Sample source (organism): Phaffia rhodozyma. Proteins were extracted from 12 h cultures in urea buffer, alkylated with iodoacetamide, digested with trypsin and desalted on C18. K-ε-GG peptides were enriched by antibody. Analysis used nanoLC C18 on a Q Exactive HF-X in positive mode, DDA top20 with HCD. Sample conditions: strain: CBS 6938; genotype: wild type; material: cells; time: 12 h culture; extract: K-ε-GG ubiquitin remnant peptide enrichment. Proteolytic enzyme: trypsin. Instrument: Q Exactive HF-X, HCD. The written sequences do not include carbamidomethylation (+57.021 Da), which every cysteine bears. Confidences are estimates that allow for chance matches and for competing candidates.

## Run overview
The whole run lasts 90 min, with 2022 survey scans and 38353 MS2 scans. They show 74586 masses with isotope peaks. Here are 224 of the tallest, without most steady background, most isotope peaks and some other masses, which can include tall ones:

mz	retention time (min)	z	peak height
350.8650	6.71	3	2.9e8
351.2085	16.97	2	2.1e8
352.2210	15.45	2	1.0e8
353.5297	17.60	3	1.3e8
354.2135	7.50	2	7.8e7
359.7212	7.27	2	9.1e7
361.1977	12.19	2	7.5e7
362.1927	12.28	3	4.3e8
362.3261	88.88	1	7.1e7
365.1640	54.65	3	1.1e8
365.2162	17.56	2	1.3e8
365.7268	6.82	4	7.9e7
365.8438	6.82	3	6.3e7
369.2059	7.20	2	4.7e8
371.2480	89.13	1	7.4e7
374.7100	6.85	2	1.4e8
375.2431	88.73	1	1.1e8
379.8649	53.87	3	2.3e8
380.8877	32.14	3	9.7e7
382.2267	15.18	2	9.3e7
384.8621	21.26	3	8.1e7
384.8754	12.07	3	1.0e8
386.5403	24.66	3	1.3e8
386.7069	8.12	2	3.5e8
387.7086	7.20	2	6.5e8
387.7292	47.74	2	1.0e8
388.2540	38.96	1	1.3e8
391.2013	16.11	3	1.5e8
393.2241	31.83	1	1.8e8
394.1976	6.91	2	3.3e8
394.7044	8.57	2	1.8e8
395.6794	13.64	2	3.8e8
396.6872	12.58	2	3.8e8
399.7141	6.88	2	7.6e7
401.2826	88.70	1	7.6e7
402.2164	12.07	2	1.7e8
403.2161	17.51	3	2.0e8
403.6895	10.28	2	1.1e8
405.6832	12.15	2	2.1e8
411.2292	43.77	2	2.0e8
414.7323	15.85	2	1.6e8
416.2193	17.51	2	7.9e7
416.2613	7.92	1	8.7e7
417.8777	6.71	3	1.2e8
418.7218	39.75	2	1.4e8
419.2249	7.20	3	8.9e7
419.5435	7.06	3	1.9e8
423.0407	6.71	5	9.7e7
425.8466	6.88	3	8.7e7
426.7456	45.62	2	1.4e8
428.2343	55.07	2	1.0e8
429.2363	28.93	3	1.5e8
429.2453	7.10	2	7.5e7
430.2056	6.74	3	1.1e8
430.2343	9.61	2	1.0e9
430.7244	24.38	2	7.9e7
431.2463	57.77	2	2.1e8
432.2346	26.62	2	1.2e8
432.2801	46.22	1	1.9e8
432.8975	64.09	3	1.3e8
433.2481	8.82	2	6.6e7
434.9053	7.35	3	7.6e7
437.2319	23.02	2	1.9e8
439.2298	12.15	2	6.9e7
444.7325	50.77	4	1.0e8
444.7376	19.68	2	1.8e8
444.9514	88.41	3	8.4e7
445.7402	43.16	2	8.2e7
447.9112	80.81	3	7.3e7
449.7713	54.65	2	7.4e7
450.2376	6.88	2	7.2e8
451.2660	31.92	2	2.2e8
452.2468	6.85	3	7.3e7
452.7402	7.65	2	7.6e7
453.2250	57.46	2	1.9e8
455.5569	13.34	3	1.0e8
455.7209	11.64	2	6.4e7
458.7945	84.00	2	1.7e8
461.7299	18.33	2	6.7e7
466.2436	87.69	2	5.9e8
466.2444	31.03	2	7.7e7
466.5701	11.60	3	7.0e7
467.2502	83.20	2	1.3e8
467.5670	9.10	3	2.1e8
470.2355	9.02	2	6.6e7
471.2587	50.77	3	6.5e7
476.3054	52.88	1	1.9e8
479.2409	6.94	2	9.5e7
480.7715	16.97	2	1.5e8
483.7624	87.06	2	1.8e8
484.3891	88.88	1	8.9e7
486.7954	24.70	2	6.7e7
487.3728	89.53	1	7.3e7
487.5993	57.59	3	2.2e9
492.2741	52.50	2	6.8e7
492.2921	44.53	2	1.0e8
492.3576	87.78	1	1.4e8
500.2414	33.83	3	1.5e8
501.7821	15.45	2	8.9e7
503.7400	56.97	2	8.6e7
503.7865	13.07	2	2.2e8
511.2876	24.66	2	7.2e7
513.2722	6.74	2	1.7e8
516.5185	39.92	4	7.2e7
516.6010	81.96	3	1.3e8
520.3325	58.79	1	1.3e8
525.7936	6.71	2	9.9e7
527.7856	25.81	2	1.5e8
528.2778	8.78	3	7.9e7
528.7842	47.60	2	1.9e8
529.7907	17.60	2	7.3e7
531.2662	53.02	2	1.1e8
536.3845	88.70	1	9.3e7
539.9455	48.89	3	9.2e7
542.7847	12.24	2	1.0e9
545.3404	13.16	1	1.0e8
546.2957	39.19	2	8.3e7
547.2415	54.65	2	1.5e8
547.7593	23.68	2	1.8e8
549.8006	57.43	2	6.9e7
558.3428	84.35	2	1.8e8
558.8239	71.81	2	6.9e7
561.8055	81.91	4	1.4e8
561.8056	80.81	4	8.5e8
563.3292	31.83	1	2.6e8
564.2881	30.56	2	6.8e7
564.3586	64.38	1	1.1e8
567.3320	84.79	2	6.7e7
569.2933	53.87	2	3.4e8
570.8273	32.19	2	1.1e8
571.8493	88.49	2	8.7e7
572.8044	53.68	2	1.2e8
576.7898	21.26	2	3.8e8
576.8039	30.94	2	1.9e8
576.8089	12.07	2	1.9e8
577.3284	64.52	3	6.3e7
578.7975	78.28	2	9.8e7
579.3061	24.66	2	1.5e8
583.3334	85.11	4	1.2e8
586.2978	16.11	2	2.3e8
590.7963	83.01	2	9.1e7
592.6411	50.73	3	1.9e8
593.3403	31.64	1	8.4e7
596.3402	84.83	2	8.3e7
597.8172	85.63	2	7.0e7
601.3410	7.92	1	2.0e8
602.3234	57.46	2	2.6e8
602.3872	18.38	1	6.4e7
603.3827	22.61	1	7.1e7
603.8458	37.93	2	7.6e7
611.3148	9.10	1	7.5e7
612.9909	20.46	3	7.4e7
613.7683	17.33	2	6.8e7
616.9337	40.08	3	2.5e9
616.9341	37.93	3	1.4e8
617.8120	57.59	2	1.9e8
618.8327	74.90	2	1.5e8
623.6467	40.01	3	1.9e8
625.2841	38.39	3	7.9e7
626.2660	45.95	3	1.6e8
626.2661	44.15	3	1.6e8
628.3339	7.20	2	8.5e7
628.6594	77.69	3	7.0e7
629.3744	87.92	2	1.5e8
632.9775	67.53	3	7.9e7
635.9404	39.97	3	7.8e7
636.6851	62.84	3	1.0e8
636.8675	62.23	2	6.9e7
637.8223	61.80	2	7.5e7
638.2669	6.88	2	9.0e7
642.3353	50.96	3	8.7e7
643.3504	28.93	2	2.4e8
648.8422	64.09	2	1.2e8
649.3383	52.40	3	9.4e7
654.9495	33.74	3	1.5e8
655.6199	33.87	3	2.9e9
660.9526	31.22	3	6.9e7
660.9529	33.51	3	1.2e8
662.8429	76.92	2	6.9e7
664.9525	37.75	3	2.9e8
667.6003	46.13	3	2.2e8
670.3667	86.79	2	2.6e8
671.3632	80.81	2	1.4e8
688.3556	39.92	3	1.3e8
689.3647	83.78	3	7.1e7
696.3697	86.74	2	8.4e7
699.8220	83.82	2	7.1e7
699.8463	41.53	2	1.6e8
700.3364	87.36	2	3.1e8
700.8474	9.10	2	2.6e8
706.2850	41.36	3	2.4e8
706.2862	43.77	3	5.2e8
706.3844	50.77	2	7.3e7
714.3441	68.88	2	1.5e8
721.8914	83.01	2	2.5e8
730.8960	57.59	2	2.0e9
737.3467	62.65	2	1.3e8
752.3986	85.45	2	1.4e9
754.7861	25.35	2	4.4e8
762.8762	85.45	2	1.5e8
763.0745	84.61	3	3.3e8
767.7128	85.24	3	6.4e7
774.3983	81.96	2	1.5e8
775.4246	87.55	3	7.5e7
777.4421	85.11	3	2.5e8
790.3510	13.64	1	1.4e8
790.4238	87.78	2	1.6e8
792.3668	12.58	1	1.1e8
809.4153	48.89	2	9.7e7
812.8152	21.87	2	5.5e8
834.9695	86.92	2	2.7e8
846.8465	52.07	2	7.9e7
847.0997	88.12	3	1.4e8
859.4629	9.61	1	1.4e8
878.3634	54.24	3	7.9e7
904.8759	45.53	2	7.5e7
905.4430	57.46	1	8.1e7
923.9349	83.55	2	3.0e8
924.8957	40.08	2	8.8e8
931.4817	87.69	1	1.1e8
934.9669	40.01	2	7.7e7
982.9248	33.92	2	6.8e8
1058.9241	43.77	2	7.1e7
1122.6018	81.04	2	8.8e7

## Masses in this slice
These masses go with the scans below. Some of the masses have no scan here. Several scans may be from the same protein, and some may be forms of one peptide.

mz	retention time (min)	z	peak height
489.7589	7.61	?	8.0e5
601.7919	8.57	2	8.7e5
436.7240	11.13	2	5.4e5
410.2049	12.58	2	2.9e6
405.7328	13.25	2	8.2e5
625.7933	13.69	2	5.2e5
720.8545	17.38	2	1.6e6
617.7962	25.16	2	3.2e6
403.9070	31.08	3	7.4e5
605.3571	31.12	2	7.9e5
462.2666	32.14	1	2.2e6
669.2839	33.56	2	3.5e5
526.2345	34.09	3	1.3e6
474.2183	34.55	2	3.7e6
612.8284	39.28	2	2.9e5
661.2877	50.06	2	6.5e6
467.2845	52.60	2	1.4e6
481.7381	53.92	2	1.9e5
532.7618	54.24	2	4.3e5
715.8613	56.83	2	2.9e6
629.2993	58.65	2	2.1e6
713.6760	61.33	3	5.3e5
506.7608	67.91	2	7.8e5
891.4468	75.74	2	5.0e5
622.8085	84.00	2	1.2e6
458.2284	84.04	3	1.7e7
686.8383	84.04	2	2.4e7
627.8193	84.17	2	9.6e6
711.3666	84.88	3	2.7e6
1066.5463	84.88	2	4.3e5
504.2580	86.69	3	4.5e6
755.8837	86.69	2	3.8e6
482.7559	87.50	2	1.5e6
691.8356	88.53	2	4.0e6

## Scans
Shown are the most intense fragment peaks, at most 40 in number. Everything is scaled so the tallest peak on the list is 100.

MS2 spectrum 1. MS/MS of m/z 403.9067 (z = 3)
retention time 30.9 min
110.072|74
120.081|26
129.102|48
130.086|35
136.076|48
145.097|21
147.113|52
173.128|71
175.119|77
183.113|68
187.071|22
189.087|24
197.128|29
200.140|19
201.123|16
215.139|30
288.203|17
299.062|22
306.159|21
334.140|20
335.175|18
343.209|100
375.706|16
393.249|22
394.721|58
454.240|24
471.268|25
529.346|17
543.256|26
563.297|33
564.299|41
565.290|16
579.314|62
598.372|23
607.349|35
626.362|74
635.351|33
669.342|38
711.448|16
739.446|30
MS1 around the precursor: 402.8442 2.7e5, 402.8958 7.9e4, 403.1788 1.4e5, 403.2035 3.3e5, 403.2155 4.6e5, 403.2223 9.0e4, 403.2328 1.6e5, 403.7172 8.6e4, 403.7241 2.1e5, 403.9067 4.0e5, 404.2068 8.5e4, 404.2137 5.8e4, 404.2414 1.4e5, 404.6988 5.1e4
Best hit: TLRPSALQPAR [0.99]
What each peak is:
y1 175.119
y3 343.209
y4 471.268
b2 215.139
b6 626.362
b7 739.446
y4-NH3 454.240
b2-H2O 197.128
a7 711.448

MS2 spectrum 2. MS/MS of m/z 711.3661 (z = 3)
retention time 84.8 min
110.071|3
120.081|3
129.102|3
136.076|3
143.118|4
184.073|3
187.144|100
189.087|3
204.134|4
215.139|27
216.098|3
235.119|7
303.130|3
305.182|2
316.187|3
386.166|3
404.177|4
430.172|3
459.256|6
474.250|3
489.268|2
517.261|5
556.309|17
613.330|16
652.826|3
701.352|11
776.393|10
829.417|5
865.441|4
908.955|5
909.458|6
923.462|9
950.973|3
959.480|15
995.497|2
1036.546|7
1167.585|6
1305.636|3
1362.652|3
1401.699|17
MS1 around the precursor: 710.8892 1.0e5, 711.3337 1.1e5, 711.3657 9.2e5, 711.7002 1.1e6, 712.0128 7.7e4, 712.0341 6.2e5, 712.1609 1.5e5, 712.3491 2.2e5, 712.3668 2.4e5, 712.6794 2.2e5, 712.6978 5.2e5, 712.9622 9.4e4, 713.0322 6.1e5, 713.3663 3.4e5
Best hit: TLTSTNLPHMLFYGPPGTGK [0.99]
What each peak is:
y2 204.134
y3 305.182
y5 459.256
y6 556.309
y7 613.330
y8 776.393
y9 923.462
y10 1036.546
y11 1167.585
y12++ 652.826
y13 1401.699
y13++ 701.352
y16++ 865.441
y17++ 908.955
y18++ 959.480
b2 215.139
b3 316.187
y1-H2O 129.102
y18-NH3++ 950.973
b9-H2O++ 474.250
a2 187.144
int. TS 189.087
int. TN 216.098
int. PH 235.119
int. STN 303.130
int. TSTN 404.177
imm(H) 110.071
imm(F) 120.081
imm(Y) 136.076
y17++ 13C 909.458

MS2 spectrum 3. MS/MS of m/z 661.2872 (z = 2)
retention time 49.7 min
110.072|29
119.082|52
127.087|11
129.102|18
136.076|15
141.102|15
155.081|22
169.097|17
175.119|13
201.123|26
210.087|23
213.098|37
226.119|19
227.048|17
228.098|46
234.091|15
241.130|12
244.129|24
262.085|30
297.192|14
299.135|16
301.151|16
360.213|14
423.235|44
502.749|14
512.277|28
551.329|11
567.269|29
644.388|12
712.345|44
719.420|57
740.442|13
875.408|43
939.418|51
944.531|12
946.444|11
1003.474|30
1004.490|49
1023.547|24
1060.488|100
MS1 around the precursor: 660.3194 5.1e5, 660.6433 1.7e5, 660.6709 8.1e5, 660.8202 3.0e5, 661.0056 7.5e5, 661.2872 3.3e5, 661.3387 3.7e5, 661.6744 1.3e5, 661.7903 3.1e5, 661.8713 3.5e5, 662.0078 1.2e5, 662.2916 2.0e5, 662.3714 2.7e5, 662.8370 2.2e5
Best hit: TCGGAYGMSVYR [0.99]
What each peak is:
y1 175.119
y6 712.345
y7 875.408
y8 946.444
y9 1003.474
y10 1060.488
b2 262.085
a2 234.091
imm(Y) 136.076

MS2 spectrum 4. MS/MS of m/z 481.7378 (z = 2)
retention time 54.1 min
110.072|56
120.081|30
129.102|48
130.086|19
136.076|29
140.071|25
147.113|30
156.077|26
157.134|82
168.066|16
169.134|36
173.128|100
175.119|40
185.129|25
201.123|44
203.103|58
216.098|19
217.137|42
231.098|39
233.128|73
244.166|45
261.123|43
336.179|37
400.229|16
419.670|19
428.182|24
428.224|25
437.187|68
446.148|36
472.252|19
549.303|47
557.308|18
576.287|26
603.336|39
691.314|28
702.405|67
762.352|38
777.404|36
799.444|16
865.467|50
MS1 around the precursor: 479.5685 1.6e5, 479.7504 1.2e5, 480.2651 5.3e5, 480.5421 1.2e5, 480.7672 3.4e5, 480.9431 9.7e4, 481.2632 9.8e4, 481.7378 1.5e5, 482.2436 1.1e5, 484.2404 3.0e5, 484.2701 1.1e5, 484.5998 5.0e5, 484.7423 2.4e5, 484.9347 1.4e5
Best hit: SLADWAGSR [0.80]
What each peak is:
y1 175.119
y5 576.287
y6 691.314
y7 762.352
b2 201.123
a2 173.128
a3 244.166
int. AGS 216.098

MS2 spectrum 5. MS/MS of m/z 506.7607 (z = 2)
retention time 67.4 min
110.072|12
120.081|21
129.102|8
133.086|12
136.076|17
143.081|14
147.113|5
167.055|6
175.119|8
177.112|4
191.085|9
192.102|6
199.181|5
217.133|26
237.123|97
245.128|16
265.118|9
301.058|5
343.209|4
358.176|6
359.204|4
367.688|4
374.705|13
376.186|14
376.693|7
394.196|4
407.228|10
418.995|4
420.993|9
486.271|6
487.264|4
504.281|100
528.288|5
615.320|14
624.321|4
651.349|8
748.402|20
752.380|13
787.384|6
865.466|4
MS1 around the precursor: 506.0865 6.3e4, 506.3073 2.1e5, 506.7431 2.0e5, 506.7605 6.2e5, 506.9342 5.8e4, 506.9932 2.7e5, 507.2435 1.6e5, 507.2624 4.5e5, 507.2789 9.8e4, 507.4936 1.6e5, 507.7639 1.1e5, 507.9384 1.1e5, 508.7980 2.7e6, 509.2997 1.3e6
Best hit: TYPFPPYK [0.99]
What each peak is:
y1 147.113
y3 407.228
y4 504.281
y5 651.349
y6 748.402
y6++ 374.705
b2 265.118
y1-H2O 129.102
y4-H2O 486.271
a2 237.123
int. PF-CO 217.133
int. PF 245.128
int. PPY 358.176
imm(F) 120.081
imm(Y) 136.076

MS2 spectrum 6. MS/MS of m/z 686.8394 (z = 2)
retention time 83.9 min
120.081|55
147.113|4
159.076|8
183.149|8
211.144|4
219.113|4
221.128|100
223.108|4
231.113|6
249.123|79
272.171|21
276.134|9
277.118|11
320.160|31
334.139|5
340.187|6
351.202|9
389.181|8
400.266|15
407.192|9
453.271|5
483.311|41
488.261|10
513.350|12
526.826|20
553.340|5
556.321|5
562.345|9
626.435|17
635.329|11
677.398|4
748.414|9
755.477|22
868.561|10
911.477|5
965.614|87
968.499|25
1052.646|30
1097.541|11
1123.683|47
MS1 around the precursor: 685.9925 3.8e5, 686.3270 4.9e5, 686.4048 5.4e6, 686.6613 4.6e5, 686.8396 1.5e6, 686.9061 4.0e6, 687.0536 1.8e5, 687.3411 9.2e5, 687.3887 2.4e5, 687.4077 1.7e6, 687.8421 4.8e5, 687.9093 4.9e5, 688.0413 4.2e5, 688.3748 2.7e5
Best hit: GAFEGYIFHGFK [0.99]
What each peak is:
y1 147.113
y3 351.202
y4 488.261
y5 635.329
y6 748.414
y7 911.477
y8 968.499
y9 1097.541
b3 276.134
imm(F) 120.081

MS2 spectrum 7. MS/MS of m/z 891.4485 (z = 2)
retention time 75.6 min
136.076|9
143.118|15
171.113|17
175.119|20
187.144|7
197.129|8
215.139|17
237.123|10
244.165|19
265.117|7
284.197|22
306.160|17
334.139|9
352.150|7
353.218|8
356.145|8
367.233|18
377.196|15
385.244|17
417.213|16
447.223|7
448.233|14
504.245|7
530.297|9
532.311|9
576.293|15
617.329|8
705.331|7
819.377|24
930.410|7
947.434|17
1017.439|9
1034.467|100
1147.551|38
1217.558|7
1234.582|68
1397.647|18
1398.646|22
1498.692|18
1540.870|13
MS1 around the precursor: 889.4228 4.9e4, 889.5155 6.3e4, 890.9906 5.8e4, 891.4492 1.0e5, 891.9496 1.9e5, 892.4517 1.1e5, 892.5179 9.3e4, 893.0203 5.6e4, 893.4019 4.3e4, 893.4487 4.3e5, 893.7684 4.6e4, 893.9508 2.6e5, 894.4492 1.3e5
Best hit: GIITYSISQNEQAAMR [0.99]
What each peak is:
y1 175.119
y2 306.160
y3 377.196
y4 448.233
y5 576.293
y6 705.331
y7 819.377
y8 947.434
y9 1034.467
y10 1147.551
y11 1234.582
y12 1397.647
y13 1498.692
b2 171.113
b3 284.197
b4 385.244
y8-NH3 930.410
y9-NH3 1017.439
y11-NH3 1217.558
b4-H2O 367.233
b5-H2O 530.297
b6-H2O 617.329
a2 143.118
int. IT-CO 187.144
int. IT-H2O 197.129
int. IT 215.139
int. TY-CO 237.123
int. TY 265.117
int. TYS-H2O 334.139
int. TYS 352.150
imm(Y) 136.076
y12 13C 1398.646

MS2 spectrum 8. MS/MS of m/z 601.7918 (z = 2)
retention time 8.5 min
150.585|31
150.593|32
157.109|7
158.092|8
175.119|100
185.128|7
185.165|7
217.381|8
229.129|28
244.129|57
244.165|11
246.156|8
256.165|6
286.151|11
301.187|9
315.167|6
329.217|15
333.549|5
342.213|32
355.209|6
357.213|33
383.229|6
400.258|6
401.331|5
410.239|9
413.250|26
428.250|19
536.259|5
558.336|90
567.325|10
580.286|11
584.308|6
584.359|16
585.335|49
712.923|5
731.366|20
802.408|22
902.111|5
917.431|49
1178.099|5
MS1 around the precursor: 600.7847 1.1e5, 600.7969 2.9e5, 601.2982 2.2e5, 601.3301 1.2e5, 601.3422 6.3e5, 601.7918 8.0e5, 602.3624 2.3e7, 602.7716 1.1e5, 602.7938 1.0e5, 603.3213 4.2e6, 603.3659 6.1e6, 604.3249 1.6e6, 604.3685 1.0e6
Best hit: ERGEELGEGAR [0.80]
What each peak is:
y1 175.119
y2 246.156
y7 731.366
y9 917.431
b2 286.151
y1-H2O 157.109
y1-NH3 158.092
y2-NH3 229.129

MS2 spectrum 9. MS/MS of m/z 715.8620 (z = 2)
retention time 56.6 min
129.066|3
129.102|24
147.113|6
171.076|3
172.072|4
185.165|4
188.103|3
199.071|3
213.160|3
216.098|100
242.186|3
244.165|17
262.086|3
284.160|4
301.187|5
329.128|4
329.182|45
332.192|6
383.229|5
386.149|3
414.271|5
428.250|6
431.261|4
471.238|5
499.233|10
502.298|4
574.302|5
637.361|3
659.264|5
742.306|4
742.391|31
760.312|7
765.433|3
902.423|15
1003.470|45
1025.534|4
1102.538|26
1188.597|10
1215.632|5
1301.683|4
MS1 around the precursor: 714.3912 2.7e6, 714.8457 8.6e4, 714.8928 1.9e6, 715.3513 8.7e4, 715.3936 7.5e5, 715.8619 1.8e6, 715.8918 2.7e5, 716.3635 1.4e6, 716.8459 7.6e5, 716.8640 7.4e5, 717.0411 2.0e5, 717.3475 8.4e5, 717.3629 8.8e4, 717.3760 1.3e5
Best hit: TNIVTCPACGLPK [0.95]
What each peak is:
y1 147.113
y2 244.165
y4 414.271
y5 574.302
y7 742.391
y8 902.423
y9 1003.470
y10 1102.538
y11 1215.632
b2 216.098
b3 329.182
b4 428.250
y1-H2O 129.102
b2-NH3 199.071
a2 188.103
a3 301.187
int. IV-CO 185.165
int. IV 213.160
int. TC 262.086
int. CPA 329.128
int. PACG 386.149
int. PACGL 499.233

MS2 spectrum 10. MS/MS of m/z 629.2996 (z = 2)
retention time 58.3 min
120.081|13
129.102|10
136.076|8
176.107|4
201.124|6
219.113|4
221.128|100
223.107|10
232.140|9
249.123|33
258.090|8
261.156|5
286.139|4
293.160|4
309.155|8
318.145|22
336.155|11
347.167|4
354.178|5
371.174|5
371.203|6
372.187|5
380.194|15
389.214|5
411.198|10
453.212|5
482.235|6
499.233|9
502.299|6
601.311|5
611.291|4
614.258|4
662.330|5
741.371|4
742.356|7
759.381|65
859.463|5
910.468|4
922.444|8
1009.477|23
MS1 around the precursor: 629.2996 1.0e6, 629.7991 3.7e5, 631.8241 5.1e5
Best hit: no reliable match

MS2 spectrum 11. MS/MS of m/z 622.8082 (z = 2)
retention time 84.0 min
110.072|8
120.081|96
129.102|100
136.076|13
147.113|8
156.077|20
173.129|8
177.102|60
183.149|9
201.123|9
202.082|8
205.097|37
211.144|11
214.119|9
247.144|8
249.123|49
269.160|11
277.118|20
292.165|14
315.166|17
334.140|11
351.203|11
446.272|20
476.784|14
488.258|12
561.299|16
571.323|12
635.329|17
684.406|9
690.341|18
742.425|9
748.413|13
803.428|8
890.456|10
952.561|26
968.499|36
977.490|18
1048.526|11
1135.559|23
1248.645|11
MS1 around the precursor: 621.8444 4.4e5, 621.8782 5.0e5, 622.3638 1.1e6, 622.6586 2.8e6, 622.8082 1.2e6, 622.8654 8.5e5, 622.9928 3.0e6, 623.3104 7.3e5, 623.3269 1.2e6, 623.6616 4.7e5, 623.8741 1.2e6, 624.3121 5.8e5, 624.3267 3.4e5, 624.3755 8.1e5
Against scan 6, the neutral mass is about 128.06 Da lighter. Recurring here: scan 6's y1, y3, y4, y5, y6 and y8.
Best hit: FEGYIFHGFK [0.99]
What each peak is:
y1 147.113
y3 351.203
y4 488.258
y5 635.329
y6 748.413
y8 968.499
b2 277.118
b3 334.140
y1-H2O 129.102
a2 249.123
imm(H) 110.072
imm(F) 120.081
imm(Y) 136.076

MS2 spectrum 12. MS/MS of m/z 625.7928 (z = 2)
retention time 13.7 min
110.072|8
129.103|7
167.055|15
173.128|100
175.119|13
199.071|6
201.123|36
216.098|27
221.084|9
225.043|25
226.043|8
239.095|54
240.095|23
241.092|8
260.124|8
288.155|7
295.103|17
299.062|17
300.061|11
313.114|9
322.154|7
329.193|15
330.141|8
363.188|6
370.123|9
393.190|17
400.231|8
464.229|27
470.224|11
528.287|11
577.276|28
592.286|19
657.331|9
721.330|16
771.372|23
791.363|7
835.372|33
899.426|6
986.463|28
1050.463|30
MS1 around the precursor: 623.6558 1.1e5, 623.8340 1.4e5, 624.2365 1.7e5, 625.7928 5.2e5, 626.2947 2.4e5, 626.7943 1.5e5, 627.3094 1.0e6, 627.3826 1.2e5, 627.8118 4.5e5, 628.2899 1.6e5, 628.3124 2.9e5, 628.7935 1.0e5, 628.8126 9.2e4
Best hit: SISQNEQAAM(ox)R [0.99]
What each peak is:
y1 175.119
y2 322.154
y3 393.190
y4 464.229
y5 592.286
y6 721.330
y7 835.372
y9 1050.463
b2 201.123
b3 288.155
y3-CH4SO 329.193
y4-CH4SO 400.231
y5-CH4SO 528.287
y6-CH4SO 657.331
y7-CH4SO 771.372
y9-CH4SO 986.463
a2 173.128
int. SQ 216.098
int. SQN 330.141

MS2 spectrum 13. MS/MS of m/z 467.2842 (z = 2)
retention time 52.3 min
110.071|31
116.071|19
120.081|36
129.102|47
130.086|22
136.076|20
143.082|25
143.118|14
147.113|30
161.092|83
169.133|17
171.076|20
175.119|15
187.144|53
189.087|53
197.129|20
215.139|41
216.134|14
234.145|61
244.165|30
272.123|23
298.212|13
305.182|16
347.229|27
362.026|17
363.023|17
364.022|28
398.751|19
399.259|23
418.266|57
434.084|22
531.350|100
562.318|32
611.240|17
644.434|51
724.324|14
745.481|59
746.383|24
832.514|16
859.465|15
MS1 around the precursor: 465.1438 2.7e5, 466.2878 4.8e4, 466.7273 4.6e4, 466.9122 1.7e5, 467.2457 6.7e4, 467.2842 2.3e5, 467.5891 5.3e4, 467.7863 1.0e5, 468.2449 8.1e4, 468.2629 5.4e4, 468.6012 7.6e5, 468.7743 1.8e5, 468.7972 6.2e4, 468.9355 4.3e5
Best hit: TSTILALSK [0.99]
What each peak is:
y1 147.113
y2 234.145
y3 347.229
y4 418.266
y5 531.350
y6 644.434
y7 745.481
y8 832.514
b2 189.087
y1-H2O 129.102
y1-NH3 130.086
y2-H2O 216.134
b2-H2O 171.076
b3-H2O 272.123
a2 161.092
int. TI-CO 187.144
int. TI-H2O 197.129
int. TI 215.139
int. ILA 298.212
int. TILA 399.259

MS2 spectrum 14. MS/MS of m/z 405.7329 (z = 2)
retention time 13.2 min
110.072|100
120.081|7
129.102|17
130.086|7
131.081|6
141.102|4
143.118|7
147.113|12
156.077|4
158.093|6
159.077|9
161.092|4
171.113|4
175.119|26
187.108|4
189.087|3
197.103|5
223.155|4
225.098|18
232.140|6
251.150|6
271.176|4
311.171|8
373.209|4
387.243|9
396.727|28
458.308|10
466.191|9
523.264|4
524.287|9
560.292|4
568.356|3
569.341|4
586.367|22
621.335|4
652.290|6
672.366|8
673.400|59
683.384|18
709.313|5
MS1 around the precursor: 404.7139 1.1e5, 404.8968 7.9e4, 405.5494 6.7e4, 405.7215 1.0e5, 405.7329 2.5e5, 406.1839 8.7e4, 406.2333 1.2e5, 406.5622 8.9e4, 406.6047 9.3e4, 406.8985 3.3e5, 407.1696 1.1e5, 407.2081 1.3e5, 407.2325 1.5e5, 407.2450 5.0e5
Best hit: HSQGLLR [0.99]
What each peak is:
y1 175.119
y4 458.308
y5 586.367
y6 673.400
b2 225.098
b5 523.264
y1-NH3 158.093
y2-NH3 271.176
y5-NH3 569.341
a2 197.103
prec-H2O++ 396.727
int. GL-CO 143.118
int. GL 171.113
imm(H) 110.072

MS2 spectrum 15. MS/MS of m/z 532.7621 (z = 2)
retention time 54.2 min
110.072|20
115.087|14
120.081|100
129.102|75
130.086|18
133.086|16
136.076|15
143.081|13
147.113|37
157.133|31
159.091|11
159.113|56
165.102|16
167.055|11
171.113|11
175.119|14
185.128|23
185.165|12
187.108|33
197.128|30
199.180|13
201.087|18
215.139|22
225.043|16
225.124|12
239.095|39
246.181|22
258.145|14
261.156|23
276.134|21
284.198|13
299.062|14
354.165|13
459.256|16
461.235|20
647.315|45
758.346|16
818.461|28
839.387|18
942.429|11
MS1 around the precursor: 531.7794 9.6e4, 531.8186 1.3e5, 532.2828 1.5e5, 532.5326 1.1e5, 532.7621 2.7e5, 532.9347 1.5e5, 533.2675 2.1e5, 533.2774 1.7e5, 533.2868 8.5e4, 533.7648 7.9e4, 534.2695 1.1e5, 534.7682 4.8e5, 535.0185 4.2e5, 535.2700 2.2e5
Best hit: AAFQWAENK [0.99]
What each peak is:
y1 147.113
y2 261.156
y4 461.235
y5 647.315
b2 143.081
y1-H2O 129.102
y1-NH3 130.086
y6-NH3 758.346
a2 115.087
imm(F) 120.081
imm(W) 159.091

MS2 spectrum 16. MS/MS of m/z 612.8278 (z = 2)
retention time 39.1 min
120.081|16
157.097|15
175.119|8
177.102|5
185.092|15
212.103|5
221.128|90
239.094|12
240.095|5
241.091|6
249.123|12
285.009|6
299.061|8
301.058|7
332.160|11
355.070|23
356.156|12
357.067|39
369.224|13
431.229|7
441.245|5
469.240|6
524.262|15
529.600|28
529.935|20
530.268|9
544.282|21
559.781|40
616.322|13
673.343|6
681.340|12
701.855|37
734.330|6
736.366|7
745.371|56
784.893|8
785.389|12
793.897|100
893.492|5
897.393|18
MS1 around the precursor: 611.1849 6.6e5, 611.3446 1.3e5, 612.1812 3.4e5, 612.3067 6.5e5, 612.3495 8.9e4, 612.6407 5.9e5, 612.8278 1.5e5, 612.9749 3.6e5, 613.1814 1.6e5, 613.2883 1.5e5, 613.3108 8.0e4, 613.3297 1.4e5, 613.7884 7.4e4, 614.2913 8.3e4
Best hit: SPFVIHPGTNR [0.99]
What each peak is:
y1 175.119
y5 544.282
y6 681.340
y8 893.492
b2 185.092
b3 332.160
b4 431.229
a2 157.097
imm(F) 120.081

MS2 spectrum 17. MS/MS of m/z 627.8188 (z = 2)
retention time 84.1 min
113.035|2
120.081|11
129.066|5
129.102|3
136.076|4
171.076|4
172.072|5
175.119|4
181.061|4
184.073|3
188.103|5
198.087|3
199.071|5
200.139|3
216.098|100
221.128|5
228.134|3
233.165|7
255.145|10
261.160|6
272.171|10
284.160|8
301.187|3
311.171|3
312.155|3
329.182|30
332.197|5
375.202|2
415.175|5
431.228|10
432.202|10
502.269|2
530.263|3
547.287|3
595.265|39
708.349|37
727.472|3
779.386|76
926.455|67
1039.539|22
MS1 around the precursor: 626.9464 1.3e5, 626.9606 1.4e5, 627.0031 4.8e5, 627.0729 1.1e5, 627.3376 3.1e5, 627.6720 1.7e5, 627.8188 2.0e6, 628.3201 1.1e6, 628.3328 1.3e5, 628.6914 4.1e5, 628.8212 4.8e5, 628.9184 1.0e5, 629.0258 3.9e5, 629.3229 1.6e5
Best hit: TNLFAIYCPR [0.99]
What each peak is:
y1 175.119
y2 272.171
y3 432.202
y4 595.265
y5 708.349
y6 779.386
y7 926.455
y8 1039.539
b2 216.098
b3 329.182
b5 547.287
y2-NH3 255.145
y3-NH3 415.175
b2-H2O 198.087
b2-NH3 199.071
b3-H2O 311.171
b3-NH3 312.155
b5-NH3 530.263
a2 188.103
a3 301.187
int. NL-CO 200.139
int. NL 228.134
int. LF-CO 233.165
int. LF 261.160
int. LFA 332.197
int. NLF 375.202
imm(F) 120.081
imm(Y) 136.076

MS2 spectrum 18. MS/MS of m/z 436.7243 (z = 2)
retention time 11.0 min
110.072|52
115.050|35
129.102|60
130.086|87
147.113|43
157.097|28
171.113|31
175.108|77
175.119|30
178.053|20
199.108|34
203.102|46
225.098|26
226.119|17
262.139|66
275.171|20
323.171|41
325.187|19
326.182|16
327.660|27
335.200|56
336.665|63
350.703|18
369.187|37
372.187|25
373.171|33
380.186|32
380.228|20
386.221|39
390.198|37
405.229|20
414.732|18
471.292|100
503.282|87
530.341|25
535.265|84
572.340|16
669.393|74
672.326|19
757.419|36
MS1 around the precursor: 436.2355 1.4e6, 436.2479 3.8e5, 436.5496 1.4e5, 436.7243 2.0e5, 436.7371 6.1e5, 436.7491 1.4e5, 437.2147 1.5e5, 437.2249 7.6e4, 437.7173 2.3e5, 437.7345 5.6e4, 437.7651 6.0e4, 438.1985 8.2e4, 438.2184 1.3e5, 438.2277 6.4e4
Best hit: LSHSICR [0.95]
What each peak is:
y1 175.119
y4 535.265
y5 672.326
y5++ 336.665
y6++ 380.186
y5-H2O++ 327.660
imm(H) 110.072

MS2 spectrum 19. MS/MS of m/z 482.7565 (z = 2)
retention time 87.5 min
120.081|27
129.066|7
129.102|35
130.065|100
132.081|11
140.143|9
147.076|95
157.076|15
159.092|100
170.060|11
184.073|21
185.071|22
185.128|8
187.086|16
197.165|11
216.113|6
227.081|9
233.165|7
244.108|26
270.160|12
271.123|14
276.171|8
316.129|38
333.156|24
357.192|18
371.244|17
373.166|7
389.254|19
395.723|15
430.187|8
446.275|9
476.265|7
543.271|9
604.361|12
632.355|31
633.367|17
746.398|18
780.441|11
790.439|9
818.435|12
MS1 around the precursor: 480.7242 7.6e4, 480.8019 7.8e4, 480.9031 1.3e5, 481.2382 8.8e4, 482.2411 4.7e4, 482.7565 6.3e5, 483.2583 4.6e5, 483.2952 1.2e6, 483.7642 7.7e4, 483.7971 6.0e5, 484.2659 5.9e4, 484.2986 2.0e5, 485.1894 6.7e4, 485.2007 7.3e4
Best hit: KFLGWWGA [0.99]
What each peak is:
y2 147.076
y3 333.156
b2 276.171
b3 389.254
b4 446.275
b5 632.355
b6 818.435
y2-H2O 129.066
b3-H2O 371.244
a5 604.361
a6 790.439
int. GW-CO 216.113
int. GW 244.108
int. LGW 357.192
int. WW 373.166
int. GWW 430.187
int. LGWW 543.271
imm(F) 120.081
imm(W) 159.092

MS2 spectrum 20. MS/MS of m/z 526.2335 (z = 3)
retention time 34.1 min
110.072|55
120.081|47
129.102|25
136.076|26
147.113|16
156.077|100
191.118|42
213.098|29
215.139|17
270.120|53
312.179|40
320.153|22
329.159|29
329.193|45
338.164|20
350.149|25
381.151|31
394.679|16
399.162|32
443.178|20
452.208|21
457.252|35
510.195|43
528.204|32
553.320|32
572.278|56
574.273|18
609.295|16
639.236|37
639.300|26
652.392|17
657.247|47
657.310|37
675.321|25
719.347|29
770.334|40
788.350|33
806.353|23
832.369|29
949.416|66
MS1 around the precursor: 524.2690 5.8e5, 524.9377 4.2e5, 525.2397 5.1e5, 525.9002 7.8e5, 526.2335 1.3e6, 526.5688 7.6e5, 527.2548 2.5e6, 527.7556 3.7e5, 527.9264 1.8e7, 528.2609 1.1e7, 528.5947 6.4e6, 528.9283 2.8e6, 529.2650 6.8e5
Best hit: EGHHLTMLEEEGGH as its M+1 isotope [0.99]
What each peak is:
y1 156.077
y2 213.098
y3 270.120
y4 399.162
y5 528.204
y6 657.247
y7 770.334
b5 574.273
b6 675.321
b6++ 338.164
b7 806.353
y4-H2O 381.151
y5-H2O 510.195
y6-H2O 639.236
b4-H2O 443.178
b6-H2O 657.310
b6-H2O++ 329.159
b7-H2O 788.350
b7-H2O++ 394.679
int. LT 215.139
imm(H) 110.072

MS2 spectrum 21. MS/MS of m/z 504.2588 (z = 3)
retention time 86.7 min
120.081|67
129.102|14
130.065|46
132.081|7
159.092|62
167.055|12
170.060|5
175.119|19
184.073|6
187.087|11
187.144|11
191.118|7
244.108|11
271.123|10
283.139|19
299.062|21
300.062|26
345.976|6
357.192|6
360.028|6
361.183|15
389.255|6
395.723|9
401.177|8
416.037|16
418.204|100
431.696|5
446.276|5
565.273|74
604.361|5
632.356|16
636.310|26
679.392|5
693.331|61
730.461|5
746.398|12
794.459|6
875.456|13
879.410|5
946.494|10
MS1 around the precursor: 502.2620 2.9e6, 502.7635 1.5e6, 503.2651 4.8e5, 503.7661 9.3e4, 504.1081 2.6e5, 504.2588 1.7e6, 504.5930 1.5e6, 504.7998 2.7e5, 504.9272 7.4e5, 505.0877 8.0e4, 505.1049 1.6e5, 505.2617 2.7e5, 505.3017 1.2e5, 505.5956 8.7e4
Against scan 19, the neutral mass is about 546.26 Da heavier. Recurring here: scan 19's b3, b4 and b5. Moved by the same mass: that scan's y2 to 693.331 (y7 here), y3 to 879.410 (y8 here).
Best hit: KFLGWWGAFGGER [0.99]
What each peak is:
y1 175.119
y3 361.183
y4 418.204
y5 565.273
y5++ 283.139
y6 636.310
y7 693.331
y8 879.410
b3 389.255
b4 446.276
b5 632.356
b7 875.456
b8 946.494
y4-NH3 401.177
y8-NH3++ 431.696
a5 604.361
int. GW 244.108
int. LGW 357.192
imm(F) 120.081
imm(W) 159.092

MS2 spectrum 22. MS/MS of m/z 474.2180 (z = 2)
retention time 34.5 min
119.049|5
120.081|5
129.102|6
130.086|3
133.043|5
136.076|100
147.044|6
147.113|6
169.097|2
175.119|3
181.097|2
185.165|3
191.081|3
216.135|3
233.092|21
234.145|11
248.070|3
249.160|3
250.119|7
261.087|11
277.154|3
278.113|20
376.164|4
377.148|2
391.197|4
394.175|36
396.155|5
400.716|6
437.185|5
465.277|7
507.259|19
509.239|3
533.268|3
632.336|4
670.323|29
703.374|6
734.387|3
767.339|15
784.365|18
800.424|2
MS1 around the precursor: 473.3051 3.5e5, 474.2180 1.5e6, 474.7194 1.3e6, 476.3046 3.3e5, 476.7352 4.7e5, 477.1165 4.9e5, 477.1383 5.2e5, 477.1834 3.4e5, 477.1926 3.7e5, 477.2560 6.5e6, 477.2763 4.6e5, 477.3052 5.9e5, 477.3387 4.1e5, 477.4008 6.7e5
Best hit: YNYLCSK [0.99]
What each peak is:
y1 147.113
y2 234.145
y3 394.175
y4 507.259
y5 670.323
y6 784.365
b2 278.113
y1-H2O 129.102
y1-NH3 130.086
y2-H2O 216.135
y3-H2O 376.164
y3-NH3 377.148
y6-NH3 767.339
b2-NH3 261.087
a2 250.119
int. CS 248.070
int. YL-CO 249.160
int. YL 277.154
int. NYL 391.197
int. YLC 437.185
imm(C(cam)) 133.043
imm(Y) 136.076

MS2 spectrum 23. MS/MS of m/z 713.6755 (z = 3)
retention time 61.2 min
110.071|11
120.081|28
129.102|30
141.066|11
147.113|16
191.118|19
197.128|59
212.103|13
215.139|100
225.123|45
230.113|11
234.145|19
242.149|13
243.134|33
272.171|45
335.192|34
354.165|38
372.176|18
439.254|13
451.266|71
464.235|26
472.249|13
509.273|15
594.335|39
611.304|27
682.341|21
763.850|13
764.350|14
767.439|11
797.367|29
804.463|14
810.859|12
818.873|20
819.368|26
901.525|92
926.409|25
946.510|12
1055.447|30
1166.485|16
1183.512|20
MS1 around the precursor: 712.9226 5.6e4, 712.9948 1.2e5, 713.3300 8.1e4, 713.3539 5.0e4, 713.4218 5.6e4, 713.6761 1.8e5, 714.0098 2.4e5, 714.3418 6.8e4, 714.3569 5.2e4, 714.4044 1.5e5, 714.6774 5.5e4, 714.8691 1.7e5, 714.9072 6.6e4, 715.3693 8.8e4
Best hit: no reliable match

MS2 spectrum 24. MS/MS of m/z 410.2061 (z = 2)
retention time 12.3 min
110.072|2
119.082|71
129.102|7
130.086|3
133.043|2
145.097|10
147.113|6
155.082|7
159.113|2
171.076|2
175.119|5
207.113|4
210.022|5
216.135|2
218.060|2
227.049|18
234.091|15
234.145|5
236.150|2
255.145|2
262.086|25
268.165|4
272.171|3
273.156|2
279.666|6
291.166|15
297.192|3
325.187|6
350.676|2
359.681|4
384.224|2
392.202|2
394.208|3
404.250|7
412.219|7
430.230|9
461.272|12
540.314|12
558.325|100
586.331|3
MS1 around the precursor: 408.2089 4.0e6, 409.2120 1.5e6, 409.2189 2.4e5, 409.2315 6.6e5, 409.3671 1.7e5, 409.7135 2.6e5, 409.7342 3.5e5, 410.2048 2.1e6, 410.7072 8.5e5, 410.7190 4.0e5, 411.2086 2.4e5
Best hit: TCPGLGSK [0.99]
What each peak is:
y1 147.113
y2 234.145
y3 291.166
y4 404.250
y5 461.272
y6 558.325
y6++ 279.666
y7++ 359.681
b2 262.086
y1-H2O 129.102
y1-NH3 130.086
y2-H2O 216.135
y3-H2O 273.156
y6-H2O 540.314
y7-H2O++ 350.676
a2 234.091
int. PG 155.082
int. PGL 268.165
int. PGLG 325.187
int. PGLGS 412.219
imm(C(cam)) 133.043

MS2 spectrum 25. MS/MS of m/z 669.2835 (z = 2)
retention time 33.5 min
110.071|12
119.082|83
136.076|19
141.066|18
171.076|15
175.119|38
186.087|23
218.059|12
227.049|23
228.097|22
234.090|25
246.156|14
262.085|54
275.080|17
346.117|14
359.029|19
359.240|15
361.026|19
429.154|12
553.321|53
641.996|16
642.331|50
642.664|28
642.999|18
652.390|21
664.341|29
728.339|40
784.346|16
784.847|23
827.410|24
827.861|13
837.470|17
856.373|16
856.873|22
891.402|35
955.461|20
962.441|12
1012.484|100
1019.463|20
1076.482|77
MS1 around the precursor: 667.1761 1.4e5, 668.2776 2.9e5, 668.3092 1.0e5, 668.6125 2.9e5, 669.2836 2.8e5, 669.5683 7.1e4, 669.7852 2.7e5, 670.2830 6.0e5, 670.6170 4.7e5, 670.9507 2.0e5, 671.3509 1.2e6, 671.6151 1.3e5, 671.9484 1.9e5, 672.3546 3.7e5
Relative to scan 3, this peptide measures about 15.99 Da heavier. The peaks in common include scan 3's b2 and y1. Shifted by that mass: that scan's y6 to 728.339, y7 to 891.402, y8 to 962.441, y9 to 1019.463, y10 to 1076.482.
Best hit: TCGGAYGM(ox)SVYR [0.99]
What each peak is:
y1 175.119
y6 728.339
y7 891.402
y8 962.441
y9 1019.463
y10 1076.482
b2 262.085
y6-CH4SO 664.341
y7-CH4SO 827.410
y9-CH4SO 955.461
y10-CH4SO 1012.484
b5-H2O 429.154
a2 234.090
int. GGA 186.087
int. CGG 275.080
int. CGGA 346.117
imm(Y) 136.076

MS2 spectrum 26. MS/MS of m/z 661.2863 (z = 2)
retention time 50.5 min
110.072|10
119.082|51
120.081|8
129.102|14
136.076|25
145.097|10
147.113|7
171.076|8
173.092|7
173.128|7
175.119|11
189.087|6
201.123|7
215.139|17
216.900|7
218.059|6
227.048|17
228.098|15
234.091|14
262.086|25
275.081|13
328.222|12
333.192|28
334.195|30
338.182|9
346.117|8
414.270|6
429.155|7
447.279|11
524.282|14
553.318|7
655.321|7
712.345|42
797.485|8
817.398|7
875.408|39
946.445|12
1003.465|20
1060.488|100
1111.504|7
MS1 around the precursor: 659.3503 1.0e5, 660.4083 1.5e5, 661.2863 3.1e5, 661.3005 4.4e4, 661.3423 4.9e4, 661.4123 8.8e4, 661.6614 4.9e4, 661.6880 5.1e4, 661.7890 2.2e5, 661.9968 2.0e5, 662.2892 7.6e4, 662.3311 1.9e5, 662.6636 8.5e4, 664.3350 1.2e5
The same precursor as scan 3. Shared peaks include that scan's b2, y1, y6, y7, y8, y9 and y10.
Best hit: TCGGAYGMSVYR [0.99]
What each peak is:
y1 175.119
y2 338.182
y4 524.282
y5 655.321
y6 712.345
y7 875.408
y8 946.445
y9 1003.465
y10 1060.488
b2 262.086
b5-H2O 429.155
a2 234.091
int. CG 218.059
int. CGG 275.081
int. CGGA 346.117
imm(Y) 136.076

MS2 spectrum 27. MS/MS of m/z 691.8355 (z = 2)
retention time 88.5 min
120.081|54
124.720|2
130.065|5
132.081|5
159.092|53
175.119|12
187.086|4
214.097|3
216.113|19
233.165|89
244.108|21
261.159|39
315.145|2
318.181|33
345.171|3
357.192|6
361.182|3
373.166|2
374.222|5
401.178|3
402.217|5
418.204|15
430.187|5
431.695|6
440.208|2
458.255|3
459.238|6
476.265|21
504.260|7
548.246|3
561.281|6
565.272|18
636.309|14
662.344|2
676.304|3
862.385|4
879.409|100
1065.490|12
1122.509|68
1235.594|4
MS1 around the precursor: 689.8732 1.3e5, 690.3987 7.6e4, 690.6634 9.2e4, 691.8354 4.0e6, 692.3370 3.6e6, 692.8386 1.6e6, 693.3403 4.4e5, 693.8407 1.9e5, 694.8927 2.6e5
Against scan 21, this peptide measures about 128.10 Da lighter. Recurring here: scan 21's y1, y3, y4, y5, y6 and y8. Shifted by that mass: that scan's b3 to 261.159 (b2 here), b4 to 318.181 (b3 here), b5 to 504.260 (b4 here).
Best hit: FLGWWGAFGGER [0.99]
What each peak is:
y1 175.119
y3 361.182
y4 418.204
y5 565.272
y6 636.309
y8 879.409
y8++ 440.208
y9 1065.490
y10 1122.509
y11 1235.594
b2 261.159
b3 318.181
b4 504.260
y4-NH3 401.178
y5-NH3 548.246
y7-NH3 676.304
y8-NH3 862.385
y8-NH3++ 431.695
a2 233.165
a4 476.265
int. GW-CO 216.113
int. GW 244.108
int. WGA 315.145
int. WW-CO 345.171
int. LGW 357.192
int. WW 373.166
int. GWW 430.187
imm(F) 120.081
imm(W) 159.092

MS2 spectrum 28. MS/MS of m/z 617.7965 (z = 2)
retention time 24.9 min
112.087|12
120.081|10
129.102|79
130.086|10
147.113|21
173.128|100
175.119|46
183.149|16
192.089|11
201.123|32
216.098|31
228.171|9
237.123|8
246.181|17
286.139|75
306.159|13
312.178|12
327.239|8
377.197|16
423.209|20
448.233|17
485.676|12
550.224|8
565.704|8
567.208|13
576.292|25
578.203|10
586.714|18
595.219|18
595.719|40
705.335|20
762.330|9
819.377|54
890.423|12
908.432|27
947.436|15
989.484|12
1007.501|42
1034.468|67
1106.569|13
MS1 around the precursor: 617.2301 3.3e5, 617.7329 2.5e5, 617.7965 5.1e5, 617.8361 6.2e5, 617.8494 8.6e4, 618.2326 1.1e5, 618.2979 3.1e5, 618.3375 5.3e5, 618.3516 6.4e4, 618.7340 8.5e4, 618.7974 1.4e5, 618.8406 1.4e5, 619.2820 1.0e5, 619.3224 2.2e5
Relative to scan 12, the neutral mass is about 15.99 Da lighter. The peaks in common include that scan's b2 and y1. Moved by the same mass: that scan's y2 to 306.159, y3 to 377.197, y4 to 448.233, y5 to 576.292, y6 to 705.335.
Best hit: SISQNEQAAMR [0.99]
What each peak is:
y1 175.119
y2 306.159
y3 377.197
y4 448.233
y5 576.292
y6 705.335
y7 819.377
y8 947.436
y9 1034.468
b2 201.123
a2 173.128
int. SQ 216.098
imm(R-NH3) 112.087

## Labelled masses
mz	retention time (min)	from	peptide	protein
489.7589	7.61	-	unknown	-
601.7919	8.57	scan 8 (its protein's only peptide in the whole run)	ERGEELGEGAR (uncertain)	RNA Polymerase C (III) 37 kDa subunit (A0A0F7SWT1), if the peptide is right (rests on one peptide)
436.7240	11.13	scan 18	LSHSICR	Large ribosomal subunit protein bL32m (A0A0F7SI80)
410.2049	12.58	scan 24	TCPGLGSK	Beta-1,6-N-acetylglucosaminyltransferase, contains WSC domain (A0A0F7SHT6)
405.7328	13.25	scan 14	HSQGLLR	DNA primase (A0A0F7SXH1)
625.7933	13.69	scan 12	SISQNEQAAM(ox)R	Cytochrome b-c1 complex subunit 8 (A0A0F7SN78)
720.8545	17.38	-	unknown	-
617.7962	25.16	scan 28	SISQNEQAAMR	Cytochrome b-c1 complex subunit 8 (A0A0F7SN78)
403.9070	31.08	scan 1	TLRPSALQPAR	DNA primase (A0A0F7SXH1)
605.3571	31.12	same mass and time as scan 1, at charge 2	TLRPSALQPAR	DNA primase (A0A0F7SXH1)
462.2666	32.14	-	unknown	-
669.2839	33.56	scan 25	TCGGAYGM(ox)SVYR	Beta-1,6-N-acetylglucosaminyltransferase, contains WSC domain (A0A0F7SHT6)
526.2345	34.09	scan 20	EGHHLTMLEEEGGH as its M+1 isotope	Cytochrome b-c1 complex subunit 8 (A0A0F7SN78)
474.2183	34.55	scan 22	YNYLCSK	Cytochrome b-c1 complex subunit 8 (A0A0F7SN78)
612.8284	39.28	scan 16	SPFVIHPGTNR	DNA primase (A0A0F7SXH1)
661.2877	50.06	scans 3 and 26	TCGGAYGMSVYR	Beta-1,6-N-acetylglucosaminyltransferase, contains WSC domain (A0A0F7SHT6)
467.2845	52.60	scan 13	TSTILALSK	Replication factor C subunit 2 (A0A0F7SQV0)
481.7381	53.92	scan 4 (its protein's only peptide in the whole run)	SLADWAGSR (uncertain)	RNA polymerase II-associated protein 3 (A0A0F7SVB5), if the peptide is right (rests on one peptide)
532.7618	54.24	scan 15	AAFQWAENK	Cytochrome b-c1 complex subunit 8 (A0A0F7SN78)
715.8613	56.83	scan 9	TNIVTCPACGLPK	Large ribosomal subunit protein bL32m (A0A0F7SI80)
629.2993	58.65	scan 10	unknown	-
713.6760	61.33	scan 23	unknown	-
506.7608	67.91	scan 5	TYPFPPYK	Replication factor C subunit 2 (A0A0F7SQV0)
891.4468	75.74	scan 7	GIITYSISQNEQAAMR	Cytochrome b-c1 complex subunit 8 (A0A0F7SN78)
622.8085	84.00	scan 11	FEGYIFHGFK	Cytochrome b-c1 complex subunit 8 (A0A0F7SN78)
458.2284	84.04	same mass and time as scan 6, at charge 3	GAFEGYIFHGFK	Cytochrome b-c1 complex subunit 8 (A0A0F7SN78)
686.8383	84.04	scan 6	GAFEGYIFHGFK	Cytochrome b-c1 complex subunit 8 (A0A0F7SN78)
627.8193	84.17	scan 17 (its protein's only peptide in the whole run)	TNLFAIYCPR	Guanine nucleotide exchange factor (A0A0F7SEI8) (rests on one peptide)
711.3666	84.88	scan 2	TLTSTNLPHMLFYGPPGTGK	Replication factor C subunit 2 (A0A0F7SQV0)
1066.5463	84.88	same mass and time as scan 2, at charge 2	TLTSTNLPHMLFYGPPGTGK	Replication factor C subunit 2 (A0A0F7SQV0)
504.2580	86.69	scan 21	KFLGWWGAFGGER	Cytochrome b-c1 complex subunit 8 (A0A0F7SN78)
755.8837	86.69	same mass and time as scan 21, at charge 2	KFLGWWGAFGGER	Cytochrome b-c1 complex subunit 8 (A0A0F7SN78)
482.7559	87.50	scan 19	KFLGWWGA	Cytochrome b-c1 complex subunit 8 (A0A0F7SN78)
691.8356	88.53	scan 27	FLGWWGAFGGER	Cytochrome b-c1 complex subunit 8 (A0A0F7SN78)

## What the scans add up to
- Scans 1, 14 and 16: 3 peptides of DNA primase (A0A0F7SXH1, Phaffia rhodozyma). These scans cover residues 92-102, 333-343 and 419-425 of its 441 residues.
- Scans 2, 5 and 13: 3 peptides of Replication factor C subunit 2 (A0A0F7SQV0, Phaffia rhodozyma). These scans cover residues 62-90 and 140-147 of its 382 residues.
- Scans 3, 24, 25 and 26: 2 peptides of Beta-1,6-N-acetylglucosaminyltransferase, contains WSC domain (A0A0F7SHT6, Phaffia rhodozyma). These scans cover residues 297-304 and 512-523 of its 1003 residues.
- Scans 6, 7, 11, 12, 15, 19, 20, 21, 22, 27 and 28: 10 peptides of Cytochrome b-c1 complex subunit 8 (A0A0F7SN78, Phaffia rhodozyma). These scans cover residues 16-28, 31-58 and 76-105 of its 105 residues.
- Scans 9 and 18: 2 peptides of Large ribosomal subunit protein bL32m (A0A0F7SI80, Phaffia rhodozyma). These scans cover residues 90-109 of its 153 residues.